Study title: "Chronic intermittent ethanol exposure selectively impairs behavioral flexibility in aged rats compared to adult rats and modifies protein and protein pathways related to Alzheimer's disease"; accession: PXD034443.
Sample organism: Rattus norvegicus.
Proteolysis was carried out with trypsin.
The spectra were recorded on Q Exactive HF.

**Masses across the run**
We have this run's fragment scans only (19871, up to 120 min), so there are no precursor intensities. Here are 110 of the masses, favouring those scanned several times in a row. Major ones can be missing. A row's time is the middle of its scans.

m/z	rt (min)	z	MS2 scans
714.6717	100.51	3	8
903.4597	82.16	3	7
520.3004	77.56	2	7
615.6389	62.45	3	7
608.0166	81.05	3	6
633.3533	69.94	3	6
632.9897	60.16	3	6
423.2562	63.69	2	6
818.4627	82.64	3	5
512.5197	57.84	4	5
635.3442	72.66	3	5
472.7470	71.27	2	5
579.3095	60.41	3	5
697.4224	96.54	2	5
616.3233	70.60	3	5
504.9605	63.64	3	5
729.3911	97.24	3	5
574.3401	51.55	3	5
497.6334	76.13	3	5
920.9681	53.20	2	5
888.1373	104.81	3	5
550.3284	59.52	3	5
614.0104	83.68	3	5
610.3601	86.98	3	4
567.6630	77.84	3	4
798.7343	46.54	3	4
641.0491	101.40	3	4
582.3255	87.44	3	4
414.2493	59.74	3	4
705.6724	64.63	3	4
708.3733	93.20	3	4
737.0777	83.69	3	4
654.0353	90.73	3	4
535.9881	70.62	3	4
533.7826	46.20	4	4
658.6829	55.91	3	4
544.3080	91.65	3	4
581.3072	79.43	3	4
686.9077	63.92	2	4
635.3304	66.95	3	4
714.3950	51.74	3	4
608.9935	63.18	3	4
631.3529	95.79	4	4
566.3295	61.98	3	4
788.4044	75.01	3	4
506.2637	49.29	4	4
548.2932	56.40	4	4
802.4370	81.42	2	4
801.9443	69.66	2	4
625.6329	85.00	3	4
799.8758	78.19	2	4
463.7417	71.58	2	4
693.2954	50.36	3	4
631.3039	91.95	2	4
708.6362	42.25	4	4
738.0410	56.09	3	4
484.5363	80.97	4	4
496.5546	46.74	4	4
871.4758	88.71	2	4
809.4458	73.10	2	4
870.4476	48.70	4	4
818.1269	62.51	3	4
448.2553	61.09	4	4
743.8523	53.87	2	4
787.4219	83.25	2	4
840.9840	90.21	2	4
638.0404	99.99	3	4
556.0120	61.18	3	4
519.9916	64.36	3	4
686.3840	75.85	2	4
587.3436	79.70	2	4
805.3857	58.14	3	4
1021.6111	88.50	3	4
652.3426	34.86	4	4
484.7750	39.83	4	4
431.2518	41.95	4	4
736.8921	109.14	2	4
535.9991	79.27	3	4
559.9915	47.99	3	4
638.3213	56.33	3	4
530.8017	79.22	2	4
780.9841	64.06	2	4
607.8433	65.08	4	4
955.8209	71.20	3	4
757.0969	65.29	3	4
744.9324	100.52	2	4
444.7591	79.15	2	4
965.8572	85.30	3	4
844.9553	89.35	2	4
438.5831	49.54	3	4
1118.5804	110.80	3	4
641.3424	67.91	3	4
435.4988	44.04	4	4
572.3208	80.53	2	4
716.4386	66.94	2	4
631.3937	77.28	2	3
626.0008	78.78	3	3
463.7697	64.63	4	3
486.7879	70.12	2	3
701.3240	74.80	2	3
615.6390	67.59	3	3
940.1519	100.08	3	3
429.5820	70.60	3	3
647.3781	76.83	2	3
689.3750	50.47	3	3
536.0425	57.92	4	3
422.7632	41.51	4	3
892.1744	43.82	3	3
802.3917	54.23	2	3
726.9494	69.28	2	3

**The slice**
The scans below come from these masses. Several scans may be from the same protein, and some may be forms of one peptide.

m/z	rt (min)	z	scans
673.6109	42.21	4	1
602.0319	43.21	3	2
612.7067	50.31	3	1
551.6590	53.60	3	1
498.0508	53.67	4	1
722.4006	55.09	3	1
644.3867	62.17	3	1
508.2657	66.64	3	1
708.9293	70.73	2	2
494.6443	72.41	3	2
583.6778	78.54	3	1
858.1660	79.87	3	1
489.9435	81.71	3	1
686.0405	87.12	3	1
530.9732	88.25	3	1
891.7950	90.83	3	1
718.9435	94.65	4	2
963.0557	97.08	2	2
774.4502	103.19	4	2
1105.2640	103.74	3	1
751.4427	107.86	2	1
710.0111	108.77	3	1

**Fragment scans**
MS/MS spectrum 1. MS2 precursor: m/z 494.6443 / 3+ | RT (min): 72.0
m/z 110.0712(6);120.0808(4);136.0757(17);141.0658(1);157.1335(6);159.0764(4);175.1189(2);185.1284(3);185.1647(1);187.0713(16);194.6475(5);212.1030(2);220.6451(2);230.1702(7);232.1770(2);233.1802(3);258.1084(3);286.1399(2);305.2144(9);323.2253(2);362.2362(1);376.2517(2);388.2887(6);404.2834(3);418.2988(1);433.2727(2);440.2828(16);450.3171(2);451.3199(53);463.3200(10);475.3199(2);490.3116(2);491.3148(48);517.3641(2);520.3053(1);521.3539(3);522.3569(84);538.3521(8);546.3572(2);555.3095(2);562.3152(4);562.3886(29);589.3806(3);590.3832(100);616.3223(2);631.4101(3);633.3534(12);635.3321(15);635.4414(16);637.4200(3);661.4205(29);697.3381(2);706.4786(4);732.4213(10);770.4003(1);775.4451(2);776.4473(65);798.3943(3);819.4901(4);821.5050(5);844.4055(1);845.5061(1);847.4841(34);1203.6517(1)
Explained peaks: cleaved tag at 305.2144; y1 at 451.3199; y2 at 538.3521; b3 at 562.3152; b4 at 633.3534; y3 at 637.4200; b5 at 732.4213; b6 at 845.5061
Matches:
  (tmtpro)-DAAAVLVSK(tmtpro), 85%
Protein: Tubulin-specific chaperone D (Tbcd, A0A8I5ZJB6)

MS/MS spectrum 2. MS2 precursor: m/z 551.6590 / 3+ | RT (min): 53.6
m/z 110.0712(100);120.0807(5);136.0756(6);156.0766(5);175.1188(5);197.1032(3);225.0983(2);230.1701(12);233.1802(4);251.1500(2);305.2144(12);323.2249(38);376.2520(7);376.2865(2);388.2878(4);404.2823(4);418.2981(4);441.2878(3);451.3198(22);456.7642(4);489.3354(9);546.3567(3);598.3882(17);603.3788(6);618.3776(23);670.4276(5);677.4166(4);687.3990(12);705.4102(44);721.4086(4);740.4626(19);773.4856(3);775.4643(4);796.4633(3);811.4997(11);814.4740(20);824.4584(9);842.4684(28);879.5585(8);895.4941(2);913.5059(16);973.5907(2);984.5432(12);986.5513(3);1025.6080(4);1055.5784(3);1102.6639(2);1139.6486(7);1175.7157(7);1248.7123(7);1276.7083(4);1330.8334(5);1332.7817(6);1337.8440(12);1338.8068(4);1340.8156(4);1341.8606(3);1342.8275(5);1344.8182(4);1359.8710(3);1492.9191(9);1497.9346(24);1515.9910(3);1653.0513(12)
Explained peaks: imm. H at 110.0712; imm. F at 120.0807; int SH-CO at 197.1032; int SH at 225.0983; cleaved tag at 305.2144; b1 at 376.2520; y1 at 451.3198; b2 at 489.3354; y2 at 598.3882; b3 at 618.3776; a4 at 677.4166; b4-H2O at 687.3990; b4 at 705.4102; y4 at 740.4626; y5 at 811.4997; a5 at 814.4740; b5-H2O at 824.4584; b5 at 842.4684; b6-H2O at 895.4941; b6 at 913.5059; b7 at 984.5432; b8 at 1055.5784
Matches:
  (tmtpro)-ALESHAAAFK(tmtpro), 99%
Protein: Mannosyl-oligosaccharide glucosidase (Mogs, O88941)

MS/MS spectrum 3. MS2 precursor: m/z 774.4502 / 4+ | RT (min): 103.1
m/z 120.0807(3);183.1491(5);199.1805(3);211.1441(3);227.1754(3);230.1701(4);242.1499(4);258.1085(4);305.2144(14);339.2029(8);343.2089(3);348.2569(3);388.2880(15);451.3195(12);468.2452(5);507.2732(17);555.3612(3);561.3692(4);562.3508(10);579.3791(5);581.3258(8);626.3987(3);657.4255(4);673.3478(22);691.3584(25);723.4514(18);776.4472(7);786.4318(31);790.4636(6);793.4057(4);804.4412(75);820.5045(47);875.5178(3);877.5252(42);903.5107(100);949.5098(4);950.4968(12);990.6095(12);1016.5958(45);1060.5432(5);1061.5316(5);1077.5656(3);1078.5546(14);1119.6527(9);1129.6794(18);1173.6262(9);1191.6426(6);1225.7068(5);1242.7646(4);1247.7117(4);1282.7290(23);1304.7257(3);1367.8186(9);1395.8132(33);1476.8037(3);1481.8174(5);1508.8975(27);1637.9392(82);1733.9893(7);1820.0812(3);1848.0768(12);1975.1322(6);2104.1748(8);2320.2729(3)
Explained peaks: imm. F at 120.0807; cleaved tag at 305.2144; int PLQ at 339.2029; y3 at 343.2089; int EPLQ at 468.2452; y5 at 555.3612; b2 at 581.3258; y6 at 626.3987; y7 at 723.4514; b4 at 793.4057; y8 at 820.5045; y9 at 877.5252; y10 at 990.6095; y11 at 1119.6527; b5 at 1225.7068; y12 at 1247.7117; b6 at 1282.7290; a7 at 1367.8186; b7 at 1395.8132; b8 at 1508.8975; b9 at 1637.9392; a11 at 1820.0812; b11 at 1848.0768
Matches:
  (tmtpro)-FEPDK(tmtpro)GILEPLQELGPPALVAPR, 99%
Protein: Leucine-rich repeat LGI family, member 4 (Lgi4, F7FDT1)

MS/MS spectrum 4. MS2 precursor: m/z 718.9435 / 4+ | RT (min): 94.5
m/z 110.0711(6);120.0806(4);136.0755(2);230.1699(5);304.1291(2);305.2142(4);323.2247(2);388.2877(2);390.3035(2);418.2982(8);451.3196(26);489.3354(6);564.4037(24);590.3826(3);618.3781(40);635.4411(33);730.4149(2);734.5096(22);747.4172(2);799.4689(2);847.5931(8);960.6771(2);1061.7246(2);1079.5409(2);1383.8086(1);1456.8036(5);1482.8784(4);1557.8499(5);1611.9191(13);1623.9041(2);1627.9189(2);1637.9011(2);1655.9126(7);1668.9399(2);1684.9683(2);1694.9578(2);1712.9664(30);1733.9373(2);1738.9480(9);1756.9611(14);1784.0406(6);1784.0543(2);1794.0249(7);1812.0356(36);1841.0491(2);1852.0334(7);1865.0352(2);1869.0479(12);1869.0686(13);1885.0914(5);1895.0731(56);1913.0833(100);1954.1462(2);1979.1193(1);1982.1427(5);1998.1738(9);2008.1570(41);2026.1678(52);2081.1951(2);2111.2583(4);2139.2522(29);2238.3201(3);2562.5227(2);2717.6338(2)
Explained peaks: none
Matches: not identified

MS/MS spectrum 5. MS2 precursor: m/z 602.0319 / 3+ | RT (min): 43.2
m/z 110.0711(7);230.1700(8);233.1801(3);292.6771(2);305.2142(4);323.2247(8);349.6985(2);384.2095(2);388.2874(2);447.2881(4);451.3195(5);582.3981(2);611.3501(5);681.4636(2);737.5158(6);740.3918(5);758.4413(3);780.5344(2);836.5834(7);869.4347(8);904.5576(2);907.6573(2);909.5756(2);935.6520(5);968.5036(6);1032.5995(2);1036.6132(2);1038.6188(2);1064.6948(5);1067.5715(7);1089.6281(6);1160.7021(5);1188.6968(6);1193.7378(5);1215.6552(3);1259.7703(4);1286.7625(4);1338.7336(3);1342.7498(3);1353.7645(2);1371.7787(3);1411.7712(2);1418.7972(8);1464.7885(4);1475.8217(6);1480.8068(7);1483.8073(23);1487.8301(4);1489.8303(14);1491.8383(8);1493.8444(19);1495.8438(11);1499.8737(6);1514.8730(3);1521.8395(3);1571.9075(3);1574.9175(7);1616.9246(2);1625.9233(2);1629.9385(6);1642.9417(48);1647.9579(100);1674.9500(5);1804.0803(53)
Explained peaks: cleaved tag at 305.2142; y1 at 451.3195; y2 at 611.3501; b1 at 737.5158; y3 at 740.3918; b2 at 836.5834; y4 at 869.4347; a3 at 907.6573; b3 at 935.6520; y5 at 968.5036; b4 at 1064.6948; y6 at 1067.5715; b5 at 1193.7378; b6 at 1353.7645; parent at 1804.0803
Matches:
  (tmtpro)-K(tmtpro)VVEEC(cam)K(tmtpro), 90%
Protein: Kinesin-associated protein 3 (Kifap3, A0A0G2K0P1)

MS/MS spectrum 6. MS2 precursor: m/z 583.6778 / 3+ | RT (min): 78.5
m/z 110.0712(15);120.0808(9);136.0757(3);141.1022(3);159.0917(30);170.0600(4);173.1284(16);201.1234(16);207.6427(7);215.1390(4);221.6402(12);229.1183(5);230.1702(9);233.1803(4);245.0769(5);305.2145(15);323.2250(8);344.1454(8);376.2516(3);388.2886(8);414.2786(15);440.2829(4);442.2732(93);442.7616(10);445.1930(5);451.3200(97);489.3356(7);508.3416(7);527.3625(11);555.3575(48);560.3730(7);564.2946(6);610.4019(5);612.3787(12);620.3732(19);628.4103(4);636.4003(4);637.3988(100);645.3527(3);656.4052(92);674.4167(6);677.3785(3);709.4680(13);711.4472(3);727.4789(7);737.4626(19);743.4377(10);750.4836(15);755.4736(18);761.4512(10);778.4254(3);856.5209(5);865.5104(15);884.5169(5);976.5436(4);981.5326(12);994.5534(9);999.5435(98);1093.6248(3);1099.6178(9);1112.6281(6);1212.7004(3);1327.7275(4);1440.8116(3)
Explained peaks: imm. H at 110.0712; imm. W at 159.0917; int TV-CO at 173.1284; int TV at 201.1234; int IT at 215.1390; b1²⁺ at 221.6402; int VE at 229.1183; int ED at 245.0769; cleaved tag at 305.2145; int VED at 344.1454; a1 at 414.2786; b1 at 442.2732; b5²⁺ at 442.7616; int TVED at 445.1930; y1 at 451.3200; a2 at 527.3625; b2 at 555.3575; y2-NH3 at 620.3732; a3 at 628.4103; y2 at 637.3988; b3 at 656.4052; a4 at 727.4789; b4-H2O at 737.4626; y3 at 750.4836; b4 at 755.4736; a5 at 856.5209; y4 at 865.5104; b5 at 884.5169; y5-H2O at 976.5436; b6-H2O at 981.5326; y5 at 994.5534; b6 at 999.5435; y6 at 1093.6248; b7 at 1112.6281
Matches:
  (tmtpro)-HITVEDLWK(tmtpro), 99%
Protein: Stromal interaction molecule 2 (Stim2, A0A8I6A6S4)

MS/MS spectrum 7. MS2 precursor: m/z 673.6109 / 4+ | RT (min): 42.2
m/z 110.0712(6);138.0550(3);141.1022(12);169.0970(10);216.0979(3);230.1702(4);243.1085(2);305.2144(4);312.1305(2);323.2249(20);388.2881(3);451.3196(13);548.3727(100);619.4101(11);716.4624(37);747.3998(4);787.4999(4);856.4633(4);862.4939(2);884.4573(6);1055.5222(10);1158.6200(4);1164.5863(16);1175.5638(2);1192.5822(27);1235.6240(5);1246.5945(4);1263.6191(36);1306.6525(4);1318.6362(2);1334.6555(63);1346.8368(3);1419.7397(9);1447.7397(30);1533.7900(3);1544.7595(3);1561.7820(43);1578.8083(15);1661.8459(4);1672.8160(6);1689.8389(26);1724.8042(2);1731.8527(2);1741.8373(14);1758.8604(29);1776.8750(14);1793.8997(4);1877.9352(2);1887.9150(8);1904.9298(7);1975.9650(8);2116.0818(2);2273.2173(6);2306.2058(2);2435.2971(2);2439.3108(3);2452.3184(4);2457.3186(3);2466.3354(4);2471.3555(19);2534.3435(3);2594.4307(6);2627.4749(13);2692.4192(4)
Explained peaks: none
Matches: unassigned

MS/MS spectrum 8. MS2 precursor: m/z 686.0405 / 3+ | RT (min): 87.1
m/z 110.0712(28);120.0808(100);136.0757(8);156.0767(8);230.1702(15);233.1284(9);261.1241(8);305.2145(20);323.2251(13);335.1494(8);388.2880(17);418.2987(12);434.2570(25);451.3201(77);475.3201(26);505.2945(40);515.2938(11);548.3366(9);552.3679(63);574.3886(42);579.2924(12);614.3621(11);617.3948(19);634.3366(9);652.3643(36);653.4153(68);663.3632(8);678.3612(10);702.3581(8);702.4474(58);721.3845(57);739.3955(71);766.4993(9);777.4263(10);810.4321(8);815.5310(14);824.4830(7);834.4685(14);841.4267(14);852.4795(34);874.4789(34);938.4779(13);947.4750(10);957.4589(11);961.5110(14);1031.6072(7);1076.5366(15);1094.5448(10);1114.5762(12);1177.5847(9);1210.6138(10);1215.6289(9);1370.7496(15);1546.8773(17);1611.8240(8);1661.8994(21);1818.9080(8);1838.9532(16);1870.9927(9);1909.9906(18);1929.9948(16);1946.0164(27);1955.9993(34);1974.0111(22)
Explained peaks: imm. Y at 136.0757; cleaved tag at 305.2145; b1 at 418.2987; b2 at 475.3201; y5-CH4SO at 515.2938; b3 at 574.3886; y5 at 579.2924; y6-CH4SO at 614.3621; y6 at 678.3612; b4 at 702.4474; y7-CH4SO at 777.4263; b5 at 815.5310; y7 at 841.4267; y8-CH4SO at 874.4789; y8 at 938.4779; y9-CH4SO at 961.5110; b7 at 1031.6072; y10-CH4SO at 1076.5366; y11-CH4SO at 1177.5847
Matches:
  (tmtpro)-IGVQLTDSPYVVASM(ox)R, 99%
Protein: Phosphoenolpyruvate carboxykinase [GTP], mitochondrial (Pck2, F1LQJ7)

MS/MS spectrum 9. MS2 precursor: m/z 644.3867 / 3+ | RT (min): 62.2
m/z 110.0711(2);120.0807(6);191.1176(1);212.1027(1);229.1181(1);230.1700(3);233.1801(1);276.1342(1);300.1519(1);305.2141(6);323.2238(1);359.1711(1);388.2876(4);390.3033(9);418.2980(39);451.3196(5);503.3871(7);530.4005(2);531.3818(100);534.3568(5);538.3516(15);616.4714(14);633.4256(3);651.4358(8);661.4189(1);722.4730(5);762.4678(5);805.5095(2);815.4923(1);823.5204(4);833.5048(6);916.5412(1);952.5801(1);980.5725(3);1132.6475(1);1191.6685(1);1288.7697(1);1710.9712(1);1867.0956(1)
Explained peaks: imm. F at 120.0807; cleaved tag at 305.2141; y1 at 451.3196; b2 at 534.3568; y2 at 538.3516; b3 at 633.4256; y3 at 651.4358; int K(tmtpro)VE at 661.4189; y4 at 722.4730; b4 at 762.4678; y5-H2O at 805.5095; b5-H2O at 815.4923; y5 at 823.5204; b5 at 833.5048; a6 at 952.5801; b6 at 980.5725; b8-H2O at 1191.6685
Matches:
  TK(tmtpro)VEAFQTAISK(tmtpro), 99%
Protein: Proteasome activator complex subunit 2 (Psme2, Q63798)

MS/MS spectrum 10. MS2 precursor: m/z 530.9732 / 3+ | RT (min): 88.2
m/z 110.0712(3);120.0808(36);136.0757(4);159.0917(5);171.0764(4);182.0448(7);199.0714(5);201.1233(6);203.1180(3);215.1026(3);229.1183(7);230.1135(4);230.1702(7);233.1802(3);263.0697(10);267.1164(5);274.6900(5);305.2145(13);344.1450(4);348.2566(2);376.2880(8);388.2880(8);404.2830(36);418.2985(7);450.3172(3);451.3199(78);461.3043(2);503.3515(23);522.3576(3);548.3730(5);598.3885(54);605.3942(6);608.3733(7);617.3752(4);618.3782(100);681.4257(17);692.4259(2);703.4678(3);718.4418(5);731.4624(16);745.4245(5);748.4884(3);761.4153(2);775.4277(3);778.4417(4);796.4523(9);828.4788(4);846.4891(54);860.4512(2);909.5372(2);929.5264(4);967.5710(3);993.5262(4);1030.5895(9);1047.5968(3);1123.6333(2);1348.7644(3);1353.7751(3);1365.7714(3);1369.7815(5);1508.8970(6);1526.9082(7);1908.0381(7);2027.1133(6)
Explained peaks: imm. F at 120.0808; int DL-CO at 201.1233; int VD at 215.1026; int DL at 229.1183; int DM(ox) at 263.0697; cleaved tag at 305.2145; int DLD at 344.1450; a1 at 376.2880; b1 at 404.2830; y1 at 451.3199; b2 at 503.3515; y2 at 598.3885; b3 at 618.3782; y3-CH4SO at 681.4257; a4 at 703.4678; b4 at 731.4624; y3 at 745.4245; y4-CH4SO at 796.4523; b5-H2O at 828.4788; b5 at 846.4891; y4 at 860.4512; y5-CH4SO at 909.5372; b6-CH4SO at 929.5264; b6 at 993.5262; y7-CH4SO at 1123.6333
Matches:
  (tmtpro)-VVDLDM(ox)FK(tmtpro), 99%
Protein: Prolyl endopeptidase-like (Prepl, Q5HZA6)

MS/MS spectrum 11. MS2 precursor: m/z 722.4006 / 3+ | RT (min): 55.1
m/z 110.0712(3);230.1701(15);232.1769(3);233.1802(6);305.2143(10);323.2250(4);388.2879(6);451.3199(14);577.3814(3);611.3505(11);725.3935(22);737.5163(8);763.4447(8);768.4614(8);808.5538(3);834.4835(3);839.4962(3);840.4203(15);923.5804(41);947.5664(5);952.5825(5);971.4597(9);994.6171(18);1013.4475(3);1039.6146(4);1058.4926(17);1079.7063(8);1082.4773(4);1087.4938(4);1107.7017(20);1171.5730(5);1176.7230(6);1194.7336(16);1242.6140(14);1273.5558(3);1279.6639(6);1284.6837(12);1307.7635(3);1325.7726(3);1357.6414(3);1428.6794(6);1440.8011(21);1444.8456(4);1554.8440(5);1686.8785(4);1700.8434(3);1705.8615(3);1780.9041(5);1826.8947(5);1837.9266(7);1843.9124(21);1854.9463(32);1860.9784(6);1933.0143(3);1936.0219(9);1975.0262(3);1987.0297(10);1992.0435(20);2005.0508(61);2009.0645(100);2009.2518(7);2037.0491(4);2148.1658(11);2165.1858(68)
Explained peaks: cleaved tag at 305.2143; y1 at 451.3199; y2 at 611.3505; y3 at 725.3935; b1 at 737.5163; b2 at 808.5538; y4 at 840.4203; b3 at 923.5804; y5 at 971.4597; b4 at 994.6171; y6 at 1058.4926; a5 at 1079.7063; b5 at 1107.7017; y7 at 1171.5730; b6-H2O at 1176.7230; b6 at 1194.7336; y8 at 1242.6140; b7-H2O at 1307.7635; b7 at 1325.7726; y9 at 1357.6414; y10 at 1428.6794; b8 at 1440.8011; b9 at 1554.8440; parent at 2165.1858
Matches:
  (tmtpro)-K(tmtpro)ADALSMDNC(cam)K(tmtpro), 99%
Protein: DnaJ homolog subfamily B member 14 (Dnajb14, A6HW09)

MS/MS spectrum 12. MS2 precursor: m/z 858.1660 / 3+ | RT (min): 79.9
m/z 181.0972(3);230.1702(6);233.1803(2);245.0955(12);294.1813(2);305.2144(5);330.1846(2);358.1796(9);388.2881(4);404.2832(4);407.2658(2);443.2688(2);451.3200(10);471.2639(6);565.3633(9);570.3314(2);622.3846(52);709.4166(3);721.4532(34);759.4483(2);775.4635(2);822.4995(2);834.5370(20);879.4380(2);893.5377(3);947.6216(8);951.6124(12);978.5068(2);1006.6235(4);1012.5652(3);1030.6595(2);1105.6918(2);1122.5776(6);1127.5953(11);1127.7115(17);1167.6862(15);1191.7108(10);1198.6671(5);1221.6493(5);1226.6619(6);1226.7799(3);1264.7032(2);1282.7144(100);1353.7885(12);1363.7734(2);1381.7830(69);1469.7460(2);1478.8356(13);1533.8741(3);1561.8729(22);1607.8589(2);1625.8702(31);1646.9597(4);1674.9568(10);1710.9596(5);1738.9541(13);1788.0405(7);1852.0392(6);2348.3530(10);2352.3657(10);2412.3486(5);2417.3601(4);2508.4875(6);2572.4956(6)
Explained peaks: int PM(ox) at 245.0955; cleaved tag at 305.2144; int PM(ox)I at 358.1796; b1 at 404.2832; y1 at 451.3200; int PM(ox)IL at 471.2639; y2 at 565.3633; int PM(ox)ILV at 570.3314; y3 at 622.3846; y4 at 721.4532; y5 at 834.5370; y6 at 947.6216; b3 at 951.6124; y7-CH4SO at 1030.6595; y8-CH4SO at 1127.7115; b5 at 1167.6862; y8 at 1191.7108; y9-CH4SO at 1226.7799; b6-H2O at 1264.7032; b6 at 1282.7144; a7 at 1353.7885; b7-H2O at 1363.7734; b7 at 1381.7830; b8 at 1478.8356; b9-CH4SO at 1561.8729; b9-H2O at 1607.8589; b9 at 1625.8702; b10-CH4SO at 1674.9568; a10 at 1710.9596; b10 at 1738.9541; b11-CH4SO at 1788.0405; b11 at 1852.0392; parent at 2572.4956
Matches:
  (tmtpro)-VK(tmtpro)DTDDVPM(ox)ILVGNK(tmtpro), 99%
Protein: Ras-related protein Rap-1b (Rap1b, Q62636)

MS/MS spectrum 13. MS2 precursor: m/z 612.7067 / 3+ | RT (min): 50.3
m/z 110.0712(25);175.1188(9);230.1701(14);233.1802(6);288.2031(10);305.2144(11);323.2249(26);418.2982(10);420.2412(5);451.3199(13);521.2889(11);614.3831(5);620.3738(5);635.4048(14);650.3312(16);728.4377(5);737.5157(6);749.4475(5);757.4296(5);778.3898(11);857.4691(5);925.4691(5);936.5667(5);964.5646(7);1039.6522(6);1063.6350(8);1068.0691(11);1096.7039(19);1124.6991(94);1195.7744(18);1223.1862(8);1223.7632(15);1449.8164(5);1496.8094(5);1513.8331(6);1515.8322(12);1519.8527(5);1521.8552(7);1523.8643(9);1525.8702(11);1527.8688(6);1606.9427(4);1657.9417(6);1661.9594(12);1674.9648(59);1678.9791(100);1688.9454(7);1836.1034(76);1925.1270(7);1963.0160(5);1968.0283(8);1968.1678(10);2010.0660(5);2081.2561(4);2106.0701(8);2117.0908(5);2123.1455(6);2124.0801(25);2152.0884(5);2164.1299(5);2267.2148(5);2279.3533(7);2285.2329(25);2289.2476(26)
Explained peaks: cleaved tag at 305.2144; y1 at 451.3199; y2 at 614.3831; b1 at 737.5157; y4 at 857.4691; parent at 1836.1034
Matches:
  (tmtpro)-K(tmtpro)ELNEYK(tmtpro), 90%
Protein: Phosphatase and actin regulator 3 (Phactr3, Q6RFY2)

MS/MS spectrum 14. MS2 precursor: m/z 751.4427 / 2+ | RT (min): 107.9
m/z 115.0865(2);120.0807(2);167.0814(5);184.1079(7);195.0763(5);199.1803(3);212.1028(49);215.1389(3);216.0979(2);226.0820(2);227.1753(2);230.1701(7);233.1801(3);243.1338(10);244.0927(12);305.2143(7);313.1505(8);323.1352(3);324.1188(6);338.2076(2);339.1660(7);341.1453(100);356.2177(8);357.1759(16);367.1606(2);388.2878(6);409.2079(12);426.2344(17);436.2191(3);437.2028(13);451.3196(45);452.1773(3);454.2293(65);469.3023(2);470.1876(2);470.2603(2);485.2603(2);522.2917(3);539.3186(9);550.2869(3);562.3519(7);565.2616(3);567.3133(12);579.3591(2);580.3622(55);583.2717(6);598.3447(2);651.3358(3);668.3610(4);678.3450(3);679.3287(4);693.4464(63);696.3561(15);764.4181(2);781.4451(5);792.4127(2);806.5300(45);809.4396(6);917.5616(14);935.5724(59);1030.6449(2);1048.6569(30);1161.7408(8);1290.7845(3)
Explained peaks: imm. F at 120.0807; int II-CO at 199.1803; int EI-CO at 215.1389; int II at 227.1753; int EI at 243.1338; cleaved tag at 305.2143; int EII-H2O at 338.2076; int EII at 356.2177; y1 at 451.3196; int EIIE at 485.2603; a2 at 539.3186; y2-H2O at 562.3519; b2 at 567.3133; y2 at 580.3622; a3 at 668.3610; b3-H2O at 678.3450; y3 at 693.4464; b3 at 696.3561; a4 at 781.4451; y4 at 806.5300; b4 at 809.4396; y5-H2O at 917.5616; y5 at 935.5724
Matches:
  (tmtpro)-DFEIIEK(tmtpro), 30%
  (tmtpro)-DEFIIEK(tmtpro), 15%
Two adjacent residues could be the other way round.

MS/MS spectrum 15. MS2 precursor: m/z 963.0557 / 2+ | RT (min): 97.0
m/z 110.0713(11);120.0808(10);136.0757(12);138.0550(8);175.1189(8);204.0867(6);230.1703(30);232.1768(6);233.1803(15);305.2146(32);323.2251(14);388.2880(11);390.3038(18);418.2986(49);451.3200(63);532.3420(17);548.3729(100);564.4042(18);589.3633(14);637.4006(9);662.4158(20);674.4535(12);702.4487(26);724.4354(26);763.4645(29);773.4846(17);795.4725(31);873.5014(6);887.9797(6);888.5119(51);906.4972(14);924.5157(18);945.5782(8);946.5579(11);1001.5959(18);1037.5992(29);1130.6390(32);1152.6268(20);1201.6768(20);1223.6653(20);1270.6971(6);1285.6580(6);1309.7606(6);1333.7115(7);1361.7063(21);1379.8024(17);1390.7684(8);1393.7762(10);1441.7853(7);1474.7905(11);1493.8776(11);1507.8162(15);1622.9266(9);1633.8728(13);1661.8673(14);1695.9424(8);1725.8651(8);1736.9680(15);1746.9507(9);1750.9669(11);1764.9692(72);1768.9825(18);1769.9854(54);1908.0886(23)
Explained peaks: cleaved tag at 305.2146; a1 at 390.3038; b1 at 418.2986; y1 at 451.3200; b2 at 532.3420; y2 at 564.4042; b3 at 589.3633; a4 at 674.4535; b4 at 702.4487; y3 at 724.4354; b5 at 773.4846; y4 at 795.4725; b6 at 888.5119; y5-H2O at 906.4972; y5 at 924.5157; b7 at 1001.5959; y6 at 1037.5992; b8 at 1130.6390; y7 at 1152.6268; b9 at 1201.6768; y8 at 1223.6653; a10 at 1333.7115; b10 at 1361.7063; y10 at 1393.7762; b11 at 1474.7905; y11 at 1507.8162
Matches:
  (tmtpro)-LNGLADLEAC(cam)IK(tmtpro), 99%
Protein: Prolyl endopeptidase-like (Prepl, Q5HZA6)

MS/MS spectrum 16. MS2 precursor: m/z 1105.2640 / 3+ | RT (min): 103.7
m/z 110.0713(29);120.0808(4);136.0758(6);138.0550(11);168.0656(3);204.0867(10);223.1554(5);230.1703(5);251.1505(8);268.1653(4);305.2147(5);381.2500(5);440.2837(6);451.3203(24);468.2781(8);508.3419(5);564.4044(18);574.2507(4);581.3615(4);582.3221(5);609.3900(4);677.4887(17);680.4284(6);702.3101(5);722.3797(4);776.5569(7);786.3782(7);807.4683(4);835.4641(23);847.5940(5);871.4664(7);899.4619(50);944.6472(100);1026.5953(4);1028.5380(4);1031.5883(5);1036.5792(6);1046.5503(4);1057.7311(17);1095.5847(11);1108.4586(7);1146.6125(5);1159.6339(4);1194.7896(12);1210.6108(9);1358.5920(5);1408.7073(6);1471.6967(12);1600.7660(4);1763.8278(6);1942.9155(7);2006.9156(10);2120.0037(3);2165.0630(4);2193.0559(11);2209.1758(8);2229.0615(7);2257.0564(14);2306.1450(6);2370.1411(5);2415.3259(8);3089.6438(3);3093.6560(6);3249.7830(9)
Explained peaks: imm. H at 110.0713; imm. F at 120.0808; imm. Y at 136.0758; int LH-CO at 223.1554; int LH at 251.1505; int GLP at 268.1653; cleaved tag at 305.2147; int LPAV at 381.2500; a1 at 440.2837; y1 at 451.3203; b1 at 468.2781; y2 at 564.4044; int PVDFD at 574.2507; b2 at 582.3221; y3 at 677.4887; int PVDFDQ at 702.3101; b4-CH4SO at 722.3797; y4 at 776.5569; b4 at 786.3782; b5-CH4SO at 835.4641; y5 at 847.5940; a5 at 871.4664; b5 at 899.4619; y6 at 944.6472; b7-CH4SO at 1031.5883; y7 at 1057.7311; b7 at 1095.5847; b8-CH4SO at 1146.6125; y17²⁺ at 1159.6339; y8 at 1194.7896; b8 at 1210.6108; b10-CH4SO at 1408.7073; b11 at 1600.7660; b12 at 1763.8278; b14-CH4SO at 1942.9155; b14 at 2006.9156; b15 at 2120.0037; b16-CH4SO at 2193.0559; a16 at 2229.0615; b16 at 2257.0564; b17-CH4SO at 2306.1450; b17 at 2370.1411; y18 at 2415.3259
Matches:
  (tmtpro)-YNM(ox)GLPVDFDQYNELHLPAVILK(tmtpro), 99%
Protein: Rho GTPase activating protein 1 (Arhgap1, A0A0G2JYR5)

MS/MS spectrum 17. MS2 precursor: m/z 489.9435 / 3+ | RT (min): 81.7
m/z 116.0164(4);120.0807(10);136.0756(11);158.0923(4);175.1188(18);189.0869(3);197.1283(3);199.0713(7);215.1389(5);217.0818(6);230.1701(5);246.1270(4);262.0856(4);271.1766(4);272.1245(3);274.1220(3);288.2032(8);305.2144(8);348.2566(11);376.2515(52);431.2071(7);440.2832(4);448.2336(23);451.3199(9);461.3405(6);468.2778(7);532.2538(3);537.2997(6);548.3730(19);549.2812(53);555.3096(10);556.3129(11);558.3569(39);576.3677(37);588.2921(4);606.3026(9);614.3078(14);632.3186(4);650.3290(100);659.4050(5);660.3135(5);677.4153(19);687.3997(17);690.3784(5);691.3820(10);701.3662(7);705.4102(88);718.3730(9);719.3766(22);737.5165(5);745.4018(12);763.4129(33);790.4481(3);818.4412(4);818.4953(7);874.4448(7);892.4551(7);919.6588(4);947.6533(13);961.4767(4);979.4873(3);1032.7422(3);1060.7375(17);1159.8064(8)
Explained peaks: y1-NH3 at 158.0923; y1 at 175.1188; int SE-CO at 189.0869; int LT-H2O at 197.1283; int SE-H2O at 199.0713; int LT at 215.1389; int SE at 217.0818; int C(cam)L-CO at 246.1270; int TC(cam) at 262.0856; y2-NH3 at 271.1766; int C(cam)L at 274.1220; y2 at 288.2032; cleaved tag at 305.2144; a1 at 348.2566; b1 at 376.2515; y3-NH3 at 431.2071; y3 at 448.2336; a2 at 461.3405; y4-NH3 at 532.2538; a3 at 548.3730; y4 at 549.2812; b3-H2O at 558.3569; b3 at 576.3677; y5-H2O at 632.3186; y5 at 650.3290; a4 at 677.4153; b4-H2O at 687.3997; b4 at 705.4102; y6-H2O at 745.4018; y6 at 763.4129; b5 at 818.4953; y7-H2O at 874.4448; y7 at 892.4551; y8-H2O at 961.4767; y8 at 979.4873
Matches:
  (tmtpro)-ALSELTTC(cam)LR, 99%
Protein: Stromal interaction molecule 2 (Stim2, A0A8I6A6S4)

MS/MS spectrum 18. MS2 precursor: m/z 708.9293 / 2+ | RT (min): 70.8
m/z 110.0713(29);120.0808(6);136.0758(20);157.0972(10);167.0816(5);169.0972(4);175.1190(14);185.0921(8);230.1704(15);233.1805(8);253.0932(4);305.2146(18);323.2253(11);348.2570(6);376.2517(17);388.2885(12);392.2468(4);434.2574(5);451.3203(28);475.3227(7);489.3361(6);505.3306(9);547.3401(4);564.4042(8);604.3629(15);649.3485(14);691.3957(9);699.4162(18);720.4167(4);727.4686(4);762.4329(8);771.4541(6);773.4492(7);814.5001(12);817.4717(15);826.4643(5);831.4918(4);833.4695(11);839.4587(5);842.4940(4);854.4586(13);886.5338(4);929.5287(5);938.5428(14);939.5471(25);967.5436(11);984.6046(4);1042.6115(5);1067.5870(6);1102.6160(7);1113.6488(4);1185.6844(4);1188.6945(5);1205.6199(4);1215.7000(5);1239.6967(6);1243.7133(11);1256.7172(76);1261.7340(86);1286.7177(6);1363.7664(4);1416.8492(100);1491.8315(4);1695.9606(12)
Explained peaks: y1 at 175.1190; cleaved tag at 305.2146; b1 at 434.2574; b2 at 547.3401; y7 at 771.4541; b5 at 831.4918; parent at 1416.8492
Matches:
  (tmtpro)-EIVQGVLAQR, 75%
Protein: Alpha-N-acetylneuraminide alpha-2,8-sialyltransferase (St8sia1, A6IMW7), if the peptide is right

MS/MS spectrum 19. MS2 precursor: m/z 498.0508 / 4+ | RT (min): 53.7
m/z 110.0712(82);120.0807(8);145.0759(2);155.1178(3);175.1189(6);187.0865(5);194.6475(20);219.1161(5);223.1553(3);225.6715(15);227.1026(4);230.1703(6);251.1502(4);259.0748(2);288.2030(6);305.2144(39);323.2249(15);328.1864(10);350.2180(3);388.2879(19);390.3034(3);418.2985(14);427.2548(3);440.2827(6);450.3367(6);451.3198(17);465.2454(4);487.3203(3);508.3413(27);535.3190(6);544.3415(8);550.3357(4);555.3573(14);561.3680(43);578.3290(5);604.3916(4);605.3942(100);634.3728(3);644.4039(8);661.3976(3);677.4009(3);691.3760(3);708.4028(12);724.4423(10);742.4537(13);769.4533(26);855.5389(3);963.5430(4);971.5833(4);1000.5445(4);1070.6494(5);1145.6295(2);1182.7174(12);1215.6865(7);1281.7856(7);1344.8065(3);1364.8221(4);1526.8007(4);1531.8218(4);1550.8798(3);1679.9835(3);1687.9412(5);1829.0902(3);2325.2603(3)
Explained peaks: imm. H at 110.0712; int LH-CO at 223.1553; int LH at 251.1502; cleaved tag at 305.2144; int VID at 328.1864; int VLH at 350.2180; int VIDV at 427.2548; y1 at 451.3198; int DVLH at 465.2454; y2 at 508.3413; y7²⁺ at 535.3190; b2-NH3 at 544.3415; b2 at 561.3680; y3 at 605.3942; b3-CH4SO at 644.4039; b3-NH3 at 691.3760; b3 at 708.4028; y4-H2O at 724.4423; y4 at 742.4537; y5 at 855.5389; b6-CH4SO at 971.5833; b7-CH4SO at 1070.6494; y8 at 1182.7174; y9 at 1281.7856; y10-CH4SO at 1364.8221
Matches:
  K(tmtpro)QM(ox)VIDVLHPGK(tmtpro), 60%
  (tmtpro)-KQM(ox)VIDVLHPGK(tmtpro), 40%
Same sequence; the site is what is uncertain.
Protein: Small ribosomal subunit protein eS24 (Rps24, P62850)

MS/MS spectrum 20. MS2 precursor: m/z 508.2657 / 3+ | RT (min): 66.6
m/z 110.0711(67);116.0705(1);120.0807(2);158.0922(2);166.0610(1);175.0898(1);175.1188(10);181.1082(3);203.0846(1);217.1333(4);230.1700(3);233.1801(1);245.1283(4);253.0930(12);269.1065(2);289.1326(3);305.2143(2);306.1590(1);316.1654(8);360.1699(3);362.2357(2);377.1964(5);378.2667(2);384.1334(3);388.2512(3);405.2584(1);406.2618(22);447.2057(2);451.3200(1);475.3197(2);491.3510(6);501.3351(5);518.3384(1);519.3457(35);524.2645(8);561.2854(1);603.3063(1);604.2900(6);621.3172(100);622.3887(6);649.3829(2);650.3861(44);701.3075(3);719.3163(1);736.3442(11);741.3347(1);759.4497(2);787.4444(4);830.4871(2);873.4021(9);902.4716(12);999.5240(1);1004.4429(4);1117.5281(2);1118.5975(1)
Explained peaks: imm. H at 110.0711; imm. F at 120.0807; y1-NH3 at 158.0922; int AM-CO at 175.0898; y1 at 175.1188; int AM at 203.0846; int PF-CO at 217.1333; int PF at 245.1283; int HD at 253.0930; int MH at 269.1065; y2-NH3 at 289.1326; cleaved tag at 305.2143; y2 at 306.1590; int PFA at 316.1654; y3-NH3 at 360.1699; y3 at 377.1964; a1 at 378.2667; int MHD at 384.1334; b1 at 406.2618; int PFAM at 447.2057; a2 at 491.3510; b2-H2O at 501.3351; b2 at 519.3457; y4 at 524.2645; y5-NH3 at 604.2900; y5 at 621.3172; a3 at 622.3887; b3 at 650.3861; y6-NH3 at 719.3163; y6 at 736.3442; a4 at 759.4497; b4 at 787.4444; y7 at 873.4021; b5 at 902.4716; b6 at 999.5240; y8 at 1004.4429; y9 at 1117.5281
Matches:
  (tmtpro)-TIMHDPFAMR, 99%
Protein: Phosphoenolpyruvate carboxykinase [GTP], mitochondrial (Pck2, F1LQJ7)

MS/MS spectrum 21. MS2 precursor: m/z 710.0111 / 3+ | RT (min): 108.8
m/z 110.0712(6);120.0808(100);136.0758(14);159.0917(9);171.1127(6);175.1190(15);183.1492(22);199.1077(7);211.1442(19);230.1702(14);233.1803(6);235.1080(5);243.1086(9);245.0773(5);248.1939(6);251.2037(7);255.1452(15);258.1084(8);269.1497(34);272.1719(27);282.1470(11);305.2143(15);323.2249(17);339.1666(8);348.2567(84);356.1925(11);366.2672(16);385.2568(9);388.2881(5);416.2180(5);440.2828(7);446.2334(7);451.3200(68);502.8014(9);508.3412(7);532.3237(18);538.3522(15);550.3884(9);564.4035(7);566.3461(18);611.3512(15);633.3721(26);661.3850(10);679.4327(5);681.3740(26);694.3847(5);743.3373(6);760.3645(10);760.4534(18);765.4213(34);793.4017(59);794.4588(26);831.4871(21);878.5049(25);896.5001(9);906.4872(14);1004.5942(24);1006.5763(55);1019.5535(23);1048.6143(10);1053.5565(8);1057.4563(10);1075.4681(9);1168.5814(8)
Explained peaks: imm. F at 120.0808; y1 at 175.1190; b2 at 243.1086; y2-NH3 at 255.1452; y2 at 272.1719; b3-NH3 at 339.1666; b3 at 356.1925; y3 at 385.2568; y4 at 532.3237; y5 at 633.3721; b6-NH3 at 743.3373; b6 at 760.3645; y6 at 793.4017; y7 at 906.4872; y8 at 1053.5565; b9-H2O at 1057.4563; b9 at 1075.4681; y9 at 1168.5814
Matches:
  QNLFQEAEDFLC(cam)TFLPR, 99%
Protein: Proteasome activator complex subunit 2 (Psme2, Q63798)

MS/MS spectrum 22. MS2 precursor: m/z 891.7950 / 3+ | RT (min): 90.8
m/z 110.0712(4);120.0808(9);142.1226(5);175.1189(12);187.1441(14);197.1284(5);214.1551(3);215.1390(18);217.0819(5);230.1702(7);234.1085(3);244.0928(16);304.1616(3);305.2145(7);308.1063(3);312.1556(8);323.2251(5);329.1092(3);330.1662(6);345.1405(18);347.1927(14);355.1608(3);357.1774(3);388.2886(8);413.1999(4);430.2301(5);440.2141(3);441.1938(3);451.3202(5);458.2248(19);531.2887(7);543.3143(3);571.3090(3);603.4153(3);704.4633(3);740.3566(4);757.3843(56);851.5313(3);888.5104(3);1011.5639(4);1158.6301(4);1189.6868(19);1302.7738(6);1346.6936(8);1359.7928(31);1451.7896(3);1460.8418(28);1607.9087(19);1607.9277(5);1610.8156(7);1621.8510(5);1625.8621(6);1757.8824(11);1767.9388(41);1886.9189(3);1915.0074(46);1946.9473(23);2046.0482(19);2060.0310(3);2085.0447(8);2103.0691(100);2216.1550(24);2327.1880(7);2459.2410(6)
Explained peaks: none
Matches: unknown

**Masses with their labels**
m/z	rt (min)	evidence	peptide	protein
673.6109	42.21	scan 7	unlabelled	-
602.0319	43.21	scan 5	(tmtpro)-K(tmtpro)VVEEC(cam)K(tmtpro)	Kifap3
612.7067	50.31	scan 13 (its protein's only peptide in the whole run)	(tmtpro)-K(tmtpro)ELNEYK(tmtpro)	Phactr3 (rests on one peptide)
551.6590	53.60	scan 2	(tmtpro)-ALESHAAAFK(tmtpro)	Mogs
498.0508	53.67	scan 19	K(tmtpro)QM(ox)VIDVLHPGK(tmtpro) (site uncertain)	Rps24
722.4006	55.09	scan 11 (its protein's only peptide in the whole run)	(tmtpro)-K(tmtpro)ADALSMDNC(cam)K(tmtpro)	Dnajb14 (rests on one peptide)
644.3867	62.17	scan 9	TK(tmtpro)VEAFQTAISK(tmtpro)	Psme2
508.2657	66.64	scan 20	(tmtpro)-TIMHDPFAMR	Pck2
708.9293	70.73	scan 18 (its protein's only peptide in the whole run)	(tmtpro)-EIVQGVLAQR (uncertain)	St8sia1, if the peptide is right (rests on one peptide)
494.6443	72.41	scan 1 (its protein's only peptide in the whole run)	(tmtpro)-DAAAVLVSK(tmtpro)	Tbcd (rests on one peptide)
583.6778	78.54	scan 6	(tmtpro)-HITVEDLWK(tmtpro)	Stim2
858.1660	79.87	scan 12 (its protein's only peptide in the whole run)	(tmtpro)-VK(tmtpro)DTDDVPM(ox)ILVGNK(tmtpro)	Rap1b (rests on one peptide)
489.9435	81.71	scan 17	(tmtpro)-ALSELTTC(cam)LR	Stim2
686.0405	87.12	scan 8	(tmtpro)-IGVQLTDSPYVVASM(ox)R	Pck2
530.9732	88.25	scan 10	(tmtpro)-VVDLDM(ox)FK(tmtpro)	Prepl
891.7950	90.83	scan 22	unlabelled	-
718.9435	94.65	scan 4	unlabelled	-
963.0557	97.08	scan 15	(tmtpro)-LNGLADLEAC(cam)IK(tmtpro)	Prepl
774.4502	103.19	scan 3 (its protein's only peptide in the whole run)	(tmtpro)-FEPDK(tmtpro)GILEPLQELGPPALVAPR	Lgi4 (rests on one peptide)
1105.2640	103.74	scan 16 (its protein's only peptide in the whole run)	(tmtpro)-YNM(ox)GLPVDFDQYNELHLPAVILK(tmtpro)	Arhgap1 (rests on one peptide)
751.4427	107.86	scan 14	(tmtpro)-DFEIIEK(tmtpro) (only a guess)	-
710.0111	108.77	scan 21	QNLFQEAEDFLC(cam)TFLPR	Psme2

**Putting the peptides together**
- Scans 6 and 17: 2 peptides of Stromal interaction molecule 2 (Stim2, A0A8I6A6S4). These scans cover residues 184-192 and 493-502 of its 817 residues.
- Scans 8 and 20: 2 peptides of Phosphoenolpyruvate carboxykinase [GTP], mitochondrial (Pck2, F1LQJ7). These scans cover residues 201-216 and 519-528 of its 667 residues.
- Scans 9 and 21: 2 peptides of Proteasome activator complex subunit 2 (Psme2, Q63798). These scans cover residues 22-38 and 154-165 of its 238 residues.
- Scans 10 and 15: 2 peptides of Prolyl endopeptidase-like (Prepl, Q5HZA6). These scans cover residues 348-355 and 528-539 of its 726 residues.